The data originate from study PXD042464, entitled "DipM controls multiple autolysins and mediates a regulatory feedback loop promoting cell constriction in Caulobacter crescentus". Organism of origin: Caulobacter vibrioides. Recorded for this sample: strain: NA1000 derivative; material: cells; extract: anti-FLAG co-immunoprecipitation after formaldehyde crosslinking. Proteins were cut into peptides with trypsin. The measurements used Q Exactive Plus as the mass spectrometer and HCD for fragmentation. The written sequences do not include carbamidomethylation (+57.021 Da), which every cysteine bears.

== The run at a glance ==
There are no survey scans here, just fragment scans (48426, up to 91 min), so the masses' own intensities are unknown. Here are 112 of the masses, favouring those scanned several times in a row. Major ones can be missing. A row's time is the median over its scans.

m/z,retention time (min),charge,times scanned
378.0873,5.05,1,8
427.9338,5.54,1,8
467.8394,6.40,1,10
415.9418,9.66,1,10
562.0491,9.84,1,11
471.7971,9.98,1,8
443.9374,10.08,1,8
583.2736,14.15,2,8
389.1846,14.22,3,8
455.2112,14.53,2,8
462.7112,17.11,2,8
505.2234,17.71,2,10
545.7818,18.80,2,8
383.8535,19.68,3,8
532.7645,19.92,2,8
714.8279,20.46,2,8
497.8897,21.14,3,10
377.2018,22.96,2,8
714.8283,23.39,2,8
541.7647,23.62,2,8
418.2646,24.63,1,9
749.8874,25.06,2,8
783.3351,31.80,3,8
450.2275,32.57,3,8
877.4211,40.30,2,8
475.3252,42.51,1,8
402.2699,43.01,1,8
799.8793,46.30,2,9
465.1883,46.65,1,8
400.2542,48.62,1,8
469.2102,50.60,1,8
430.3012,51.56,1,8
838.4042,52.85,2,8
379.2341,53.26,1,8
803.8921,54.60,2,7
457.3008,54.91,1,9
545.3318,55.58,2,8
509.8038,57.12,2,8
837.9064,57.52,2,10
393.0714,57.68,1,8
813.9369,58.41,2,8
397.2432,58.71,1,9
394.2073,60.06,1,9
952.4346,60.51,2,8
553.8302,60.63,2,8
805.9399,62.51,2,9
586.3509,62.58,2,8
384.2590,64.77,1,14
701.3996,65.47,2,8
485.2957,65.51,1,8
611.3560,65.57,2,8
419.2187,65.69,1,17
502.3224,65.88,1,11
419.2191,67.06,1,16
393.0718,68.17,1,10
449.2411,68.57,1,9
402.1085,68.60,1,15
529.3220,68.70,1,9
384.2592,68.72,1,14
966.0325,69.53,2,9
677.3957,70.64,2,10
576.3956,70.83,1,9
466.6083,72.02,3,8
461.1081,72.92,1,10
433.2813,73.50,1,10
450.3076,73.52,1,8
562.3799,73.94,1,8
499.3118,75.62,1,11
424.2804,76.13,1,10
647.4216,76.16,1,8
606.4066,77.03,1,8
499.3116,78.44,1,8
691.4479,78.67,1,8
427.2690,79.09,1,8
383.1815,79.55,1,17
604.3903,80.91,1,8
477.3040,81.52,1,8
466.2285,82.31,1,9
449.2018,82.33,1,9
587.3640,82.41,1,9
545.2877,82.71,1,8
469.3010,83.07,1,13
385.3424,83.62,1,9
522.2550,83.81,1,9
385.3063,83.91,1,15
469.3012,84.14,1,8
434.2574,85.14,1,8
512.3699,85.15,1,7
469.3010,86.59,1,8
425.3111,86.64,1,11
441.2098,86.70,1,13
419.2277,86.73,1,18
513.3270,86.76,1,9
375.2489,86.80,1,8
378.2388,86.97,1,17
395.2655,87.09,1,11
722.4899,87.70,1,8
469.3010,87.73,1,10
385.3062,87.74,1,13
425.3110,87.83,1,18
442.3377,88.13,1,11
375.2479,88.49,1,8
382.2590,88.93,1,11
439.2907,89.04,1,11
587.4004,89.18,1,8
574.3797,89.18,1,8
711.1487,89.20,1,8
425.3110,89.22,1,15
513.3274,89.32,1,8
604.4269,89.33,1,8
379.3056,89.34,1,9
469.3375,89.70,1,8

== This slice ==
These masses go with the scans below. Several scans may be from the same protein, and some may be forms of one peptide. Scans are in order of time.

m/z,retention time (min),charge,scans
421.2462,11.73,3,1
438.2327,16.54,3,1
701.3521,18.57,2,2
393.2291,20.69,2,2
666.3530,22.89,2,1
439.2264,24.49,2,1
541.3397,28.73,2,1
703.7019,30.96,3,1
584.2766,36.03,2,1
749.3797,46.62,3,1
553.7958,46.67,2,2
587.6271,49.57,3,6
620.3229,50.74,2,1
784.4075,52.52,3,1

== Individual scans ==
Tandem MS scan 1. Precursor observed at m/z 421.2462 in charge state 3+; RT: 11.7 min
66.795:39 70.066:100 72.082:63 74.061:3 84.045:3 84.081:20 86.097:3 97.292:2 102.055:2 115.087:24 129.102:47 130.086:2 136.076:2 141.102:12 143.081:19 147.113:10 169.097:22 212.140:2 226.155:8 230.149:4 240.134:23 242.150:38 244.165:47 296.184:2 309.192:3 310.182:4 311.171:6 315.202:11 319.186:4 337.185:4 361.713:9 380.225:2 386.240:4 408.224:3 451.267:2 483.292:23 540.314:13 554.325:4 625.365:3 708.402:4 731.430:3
Assigned peaks: immonium P at 70.066, y1 2+ at 74.061, immonium K-NH3 at 84.081, a2 at 115.087, y1-H2O at 129.102, y1-NH3 at 130.086, internal PA-CO at 141.102, b2 at 143.081, y1 at 147.113, internal PA at 169.097, internal TK-H2O at 212.140, y2-H2O at 226.155, internal TK at 230.149, internal APA at 240.134, y5 2+ at 242.150, y2 at 244.165, b7-H2O 2+ at 310.182, internal APAA at 311.171, y3 at 315.202, b7 2+ at 319.186, internal PAPA at 337.185, y8 2+ at 361.713, y4 at 386.240, internal PAPAA at 408.224, b5-H2O at 451.267, y5 at 483.292, b6 at 540.314, y6 at 554.325, y7 at 625.365, b8 at 708.402
Best hit: AATKPAPAAPAAPK (99%)

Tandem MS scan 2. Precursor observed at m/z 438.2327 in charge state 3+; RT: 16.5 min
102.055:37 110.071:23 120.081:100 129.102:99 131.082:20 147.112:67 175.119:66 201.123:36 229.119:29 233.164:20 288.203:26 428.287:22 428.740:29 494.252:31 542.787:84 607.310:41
Assigned peaks: immonium E at 102.055, y1 at 175.119, a2 at 201.123, b2 at 229.119, y2 at 288.203, y7 2+ at 428.740, y9 2+ at 542.787, y10 2+ at 607.310
Best hit: VEVERGPEEIR (99%)

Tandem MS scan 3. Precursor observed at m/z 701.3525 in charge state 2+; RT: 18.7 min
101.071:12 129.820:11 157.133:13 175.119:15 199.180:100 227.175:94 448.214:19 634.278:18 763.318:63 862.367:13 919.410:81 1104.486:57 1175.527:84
Assigned peaks: immonium Q at 101.071, y1 at 175.119, a2 at 199.180, b2 at 227.175, y4 at 448.214, y6 at 634.278, y7 at 763.318, y9 at 919.410, y11 at 1104.486, y12 at 1175.527
Best hit: ILAGQGVEADSGER (99%)

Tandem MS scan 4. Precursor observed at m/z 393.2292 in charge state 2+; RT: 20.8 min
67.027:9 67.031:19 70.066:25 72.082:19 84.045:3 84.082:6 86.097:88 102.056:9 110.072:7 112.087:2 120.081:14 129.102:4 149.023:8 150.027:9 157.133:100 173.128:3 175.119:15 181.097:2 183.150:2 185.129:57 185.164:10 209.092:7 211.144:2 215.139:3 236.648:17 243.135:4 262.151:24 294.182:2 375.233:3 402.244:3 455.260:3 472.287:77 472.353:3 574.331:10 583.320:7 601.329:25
Assigned peaks: immonium P at 70.066, immonium E-H2O at 84.045, immonium L/I at 86.097, immonium E at 102.056, immonium R-NH3 at 112.087, a2 at 157.133, y1 at 175.119, internal PL-CO at 183.150, b2 at 185.129, internal PL at 211.144, internal LE-CO at 215.139, y4 2+ at 236.648, internal LE at 243.135, y2 at 262.151, y3 at 375.233, y4-NH3 at 455.260, y4 at 472.287, y5-H2O at 583.320, y5 at 601.329
Best hit: ALEPLSR (99%)

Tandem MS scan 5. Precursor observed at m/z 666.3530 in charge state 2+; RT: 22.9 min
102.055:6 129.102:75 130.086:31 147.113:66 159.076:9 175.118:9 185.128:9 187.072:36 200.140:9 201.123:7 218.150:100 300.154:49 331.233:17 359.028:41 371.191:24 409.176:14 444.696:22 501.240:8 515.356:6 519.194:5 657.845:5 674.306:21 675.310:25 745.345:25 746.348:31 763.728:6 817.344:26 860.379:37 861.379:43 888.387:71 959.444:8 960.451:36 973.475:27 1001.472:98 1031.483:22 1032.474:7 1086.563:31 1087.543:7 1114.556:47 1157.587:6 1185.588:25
Assigned peaks: immonium E at 102.055, y1-H2O at 129.102, y1-NH3 at 130.086, y1 at 147.113, internal AL at 185.128, y2-H2O at 200.140, y2-NH3 at 201.123, y2 at 218.150, y3 at 331.233, b6 2+ at 409.176, b7 2+ at 444.696, b8 2+ at 501.240, y5 at 515.356, prec-NH3 2+ at 657.845, b6 at 817.344, b7 at 888.387, a8 at 973.475, b8 at 1001.472, a9 at 1086.563, b9 at 1114.556, y10-H2O at 1157.587, b10 at 1185.588
Best hit: RLEECEALIAK (99%)
Looks chimeric with: DALAVDAPEGSER [z=2] - y1 at 175.118, b2 at 187.072, b3 at 300.154, b4 at 371.191, y6 at 674.306, y7 at 745.345, y8 at 860.379, y9 at 959.444

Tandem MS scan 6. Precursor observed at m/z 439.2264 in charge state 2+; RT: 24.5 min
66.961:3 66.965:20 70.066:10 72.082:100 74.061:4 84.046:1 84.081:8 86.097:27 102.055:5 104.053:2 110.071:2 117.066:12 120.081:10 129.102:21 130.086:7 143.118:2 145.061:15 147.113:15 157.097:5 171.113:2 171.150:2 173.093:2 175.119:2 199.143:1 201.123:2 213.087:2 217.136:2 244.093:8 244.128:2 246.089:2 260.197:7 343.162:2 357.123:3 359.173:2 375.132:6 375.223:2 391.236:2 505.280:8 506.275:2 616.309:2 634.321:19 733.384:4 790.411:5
Assigned peaks: immonium V at 72.082, immonium E-H2O at 84.046, immonium K-NH3 at 84.081, immonium L/I at 86.097, immonium E at 102.055, immonium M at 104.053, a2 at 117.066, y1-H2O at 129.102, y1-NH3 at 130.086, b2 at 145.061, y1 at 147.113, internal GV at 157.097, internal EN at 244.093, b3 at 244.128, internal NM at 246.089, y2 at 260.197, internal VEN at 343.162, internal ENM-H2O at 357.123, internal NML at 359.173, internal ENM at 375.132, y3 at 391.236, y4 at 505.280, y5-H2O at 616.309, y5 at 634.321, y6 at 733.384, y7 at 790.411
Best hit: SGVENMLK (99%)

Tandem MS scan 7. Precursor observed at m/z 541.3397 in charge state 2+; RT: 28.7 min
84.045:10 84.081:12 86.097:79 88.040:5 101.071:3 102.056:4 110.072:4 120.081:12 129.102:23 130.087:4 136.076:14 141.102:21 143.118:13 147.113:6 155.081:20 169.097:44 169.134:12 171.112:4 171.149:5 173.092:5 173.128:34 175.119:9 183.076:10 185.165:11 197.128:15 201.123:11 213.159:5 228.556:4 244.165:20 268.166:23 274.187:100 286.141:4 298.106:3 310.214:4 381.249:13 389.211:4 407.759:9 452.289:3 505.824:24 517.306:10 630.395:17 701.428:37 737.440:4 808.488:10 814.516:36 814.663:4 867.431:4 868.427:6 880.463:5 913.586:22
Assigned peaks: immonium K-NH3 at 84.081, immonium L/I at 86.097, immonium D at 88.040, a2 at 141.102, b2 at 169.097, internal PV-CO at 169.134, y1 at 175.119, internal VL-CO at 185.165, internal PV at 197.128, internal VL at 213.159, b3 at 268.166, y2 at 274.187, internal PVL at 310.214, b4 at 381.249, y3 at 389.211, y7 2+ at 407.759, b5 at 452.289, y9 2+ at 505.824, y4 at 517.306, y5 at 630.395, y6 at 701.428, b8 at 808.488, y7 at 814.516, y8 at 913.586
Best hit: APVLALKDVR (99%)

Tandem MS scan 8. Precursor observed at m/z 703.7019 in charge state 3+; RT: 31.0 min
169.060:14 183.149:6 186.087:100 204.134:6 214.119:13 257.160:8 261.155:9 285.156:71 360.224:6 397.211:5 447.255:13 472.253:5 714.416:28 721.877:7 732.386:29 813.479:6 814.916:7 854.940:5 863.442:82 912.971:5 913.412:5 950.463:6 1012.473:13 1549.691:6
Assigned peaks: b2-NH3 at 169.060, b2 at 186.087, y2 at 204.134, internal NV at 214.119, a3 at 257.160, y3 at 261.155, b3 at 285.156, y4 at 360.224, y5 at 447.255, y8 at 714.416, y17 2+ at 721.877, y9 at 813.479, y19 2+ at 814.916, y20 2+ at 863.442, y21 2+ at 912.971
Best hit: ANVVPGEGGSGGKADVPGLSVGGK (90%)

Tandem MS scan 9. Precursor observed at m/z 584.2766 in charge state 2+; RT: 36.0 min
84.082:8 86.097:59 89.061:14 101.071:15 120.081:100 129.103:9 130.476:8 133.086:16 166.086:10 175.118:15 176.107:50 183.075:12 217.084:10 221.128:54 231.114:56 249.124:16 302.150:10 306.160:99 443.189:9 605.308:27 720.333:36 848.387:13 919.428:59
Assigned peaks: immonium L/I at 86.097, immonium Q at 101.071, immonium F at 120.081, y1 at 175.118, a2 at 221.128, b2-H2O at 231.114, b2 at 249.124, b3-H2O at 302.150, y2 at 306.160, y5 at 605.308, y6 at 720.333, y7 at 848.387, y8 at 919.428
Best hit: FTAQDIADMR (99%)

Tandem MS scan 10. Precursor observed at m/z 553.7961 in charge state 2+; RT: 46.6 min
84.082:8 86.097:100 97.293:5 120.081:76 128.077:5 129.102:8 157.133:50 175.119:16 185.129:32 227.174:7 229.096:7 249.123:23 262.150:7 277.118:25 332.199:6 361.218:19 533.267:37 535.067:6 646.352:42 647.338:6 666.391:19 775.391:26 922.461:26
Assigned peaks: immonium L/I at 86.097, immonium F at 120.081, a2 at 157.133, y1 at 175.119, b2 at 185.129, internal FE-CO at 249.123, y2 at 262.150, internal FE at 277.118, b3 at 332.199, y3 at 361.218, y5 at 533.267, y6 at 646.352, y7 at 775.391, y8 at 922.461
Best hit: ALFELGDVSR (99%)

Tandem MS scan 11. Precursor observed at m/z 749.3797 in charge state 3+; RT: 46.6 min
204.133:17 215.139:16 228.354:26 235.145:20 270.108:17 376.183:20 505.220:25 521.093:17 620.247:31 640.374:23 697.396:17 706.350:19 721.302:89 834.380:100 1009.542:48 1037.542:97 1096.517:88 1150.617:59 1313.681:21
Assigned peaks: y2 at 204.133, internal LT at 215.139, internal GPD at 270.108, y4 at 376.183, y5 at 505.220, y6 at 620.247, b6 at 640.374, b7 at 697.396, y7 at 721.302, y8 at 834.380, a11 at 1009.542, b11 at 1037.542, y10 at 1096.517, b12 at 1150.617, b13 at 1313.681
Best hit: VRDVAVGPDGAIYVLTDEGDGK (99%)

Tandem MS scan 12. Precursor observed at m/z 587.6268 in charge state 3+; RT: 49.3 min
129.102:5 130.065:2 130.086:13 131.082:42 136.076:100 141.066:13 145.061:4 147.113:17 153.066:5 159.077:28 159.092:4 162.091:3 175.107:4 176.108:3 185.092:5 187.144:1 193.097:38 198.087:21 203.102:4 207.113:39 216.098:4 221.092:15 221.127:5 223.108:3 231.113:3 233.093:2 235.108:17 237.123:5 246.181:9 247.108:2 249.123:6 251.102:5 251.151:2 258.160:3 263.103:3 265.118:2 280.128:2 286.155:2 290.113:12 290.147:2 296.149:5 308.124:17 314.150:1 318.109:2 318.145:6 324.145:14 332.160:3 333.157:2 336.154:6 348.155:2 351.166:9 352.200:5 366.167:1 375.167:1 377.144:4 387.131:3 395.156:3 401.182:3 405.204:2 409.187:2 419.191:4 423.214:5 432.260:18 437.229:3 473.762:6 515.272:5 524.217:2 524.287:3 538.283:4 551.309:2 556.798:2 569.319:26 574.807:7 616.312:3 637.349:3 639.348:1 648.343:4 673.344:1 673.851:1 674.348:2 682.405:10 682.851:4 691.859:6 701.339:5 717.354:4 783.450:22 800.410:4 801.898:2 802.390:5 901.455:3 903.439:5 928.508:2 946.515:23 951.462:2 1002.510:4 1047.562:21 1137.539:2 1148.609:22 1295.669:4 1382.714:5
Assigned peaks: y1-H2O at 129.102, y1-NH3 at 130.086, immonium Y at 136.076, y1 at 147.113, internal STF-H2O at 318.145, internal STF at 336.154, b9 2+ at 473.762, b10 2+ at 538.283, b8 at 783.450, b9-H2O at 928.508, b9 at 946.515
Best hit: LNRAAASVYEM(+15.99)GSTFK (25%)

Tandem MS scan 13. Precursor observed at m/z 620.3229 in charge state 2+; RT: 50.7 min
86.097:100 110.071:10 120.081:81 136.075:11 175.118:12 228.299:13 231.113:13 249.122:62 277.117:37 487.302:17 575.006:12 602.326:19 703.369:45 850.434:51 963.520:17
Assigned peaks: immonium L/I at 86.097, immonium F at 120.081, y1 at 175.118, a2 at 249.122, b2 at 277.117, y5 at 602.326, y6 at 703.369, y7 at 850.434, y8 at 963.520
Best hit: EFLFTDAQLR (99%)

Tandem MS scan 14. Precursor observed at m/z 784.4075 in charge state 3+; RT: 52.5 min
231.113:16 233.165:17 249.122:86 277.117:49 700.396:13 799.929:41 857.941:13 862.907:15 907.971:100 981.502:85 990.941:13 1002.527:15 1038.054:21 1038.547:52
Assigned peaks: a2 at 249.122, b2 at 277.117, y13 2+ at 700.396, y15 2+ at 799.929, y17 2+ at 907.971, y18 2+ at 981.502, y10 at 1002.527, y19 2+ at 1038.054
Best hit: EFLFTDAQLRQPVTSLSGGER (90%)

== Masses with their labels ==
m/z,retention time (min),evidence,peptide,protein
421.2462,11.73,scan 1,AATKPAPAAPAAPK,uup
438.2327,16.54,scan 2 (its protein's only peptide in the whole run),VEVERGPEEIR,ntrY (rests on one peptide)
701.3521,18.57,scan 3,ILAGQGVEADSGER,uup
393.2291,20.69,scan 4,ALEPLSR,Inner membrane protein (A0A0H3C2N3)
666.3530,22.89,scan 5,RLEECEALIAK,uup
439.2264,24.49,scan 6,SGVENMLK,Mitochondrial-type Fe-S cluster assembly protein NFU (A0A0H3C5V1)
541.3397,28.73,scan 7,APVLALKDVR,uup
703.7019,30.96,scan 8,ANVVPGEGGSGGKADVPGLSVGGK,ftsI
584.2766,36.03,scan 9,FTAQDIADMR,nadA
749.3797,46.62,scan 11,VRDVAVGPDGAIYVLTDEGDGK,Glucose / sorbosone dehydrogenase (A0A0H3C7S1)
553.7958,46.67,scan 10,ALFELGDVSR,Mitochondrial-type Fe-S cluster assembly protein NFU (A0A0H3C5V1)
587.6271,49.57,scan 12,LNRAAASVYEM(+15.99)GSTFK (only a guess),"ftsI, if the peptide is right"
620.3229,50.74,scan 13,EFLFTDAQLR,uup
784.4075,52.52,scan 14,EFLFTDAQLRQPVTSLSGGER,uup

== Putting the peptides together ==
- Scans 1, 3, 5, 7, 13 and 14: 6 peptides of ATP-binding protein Uup (uup, Q45978). These scans cover residues 7-16, 54-67, 392-412, 515-528 and 540-550 of its 608 residues.
- Scans 6 and 10: 2 peptides of Mitochondrial-type Fe-S cluster assembly protein NFU (CCNA_00060, A0A0H3C5V1). These scans cover residues 44-53 and 170-177 of its 190 residues.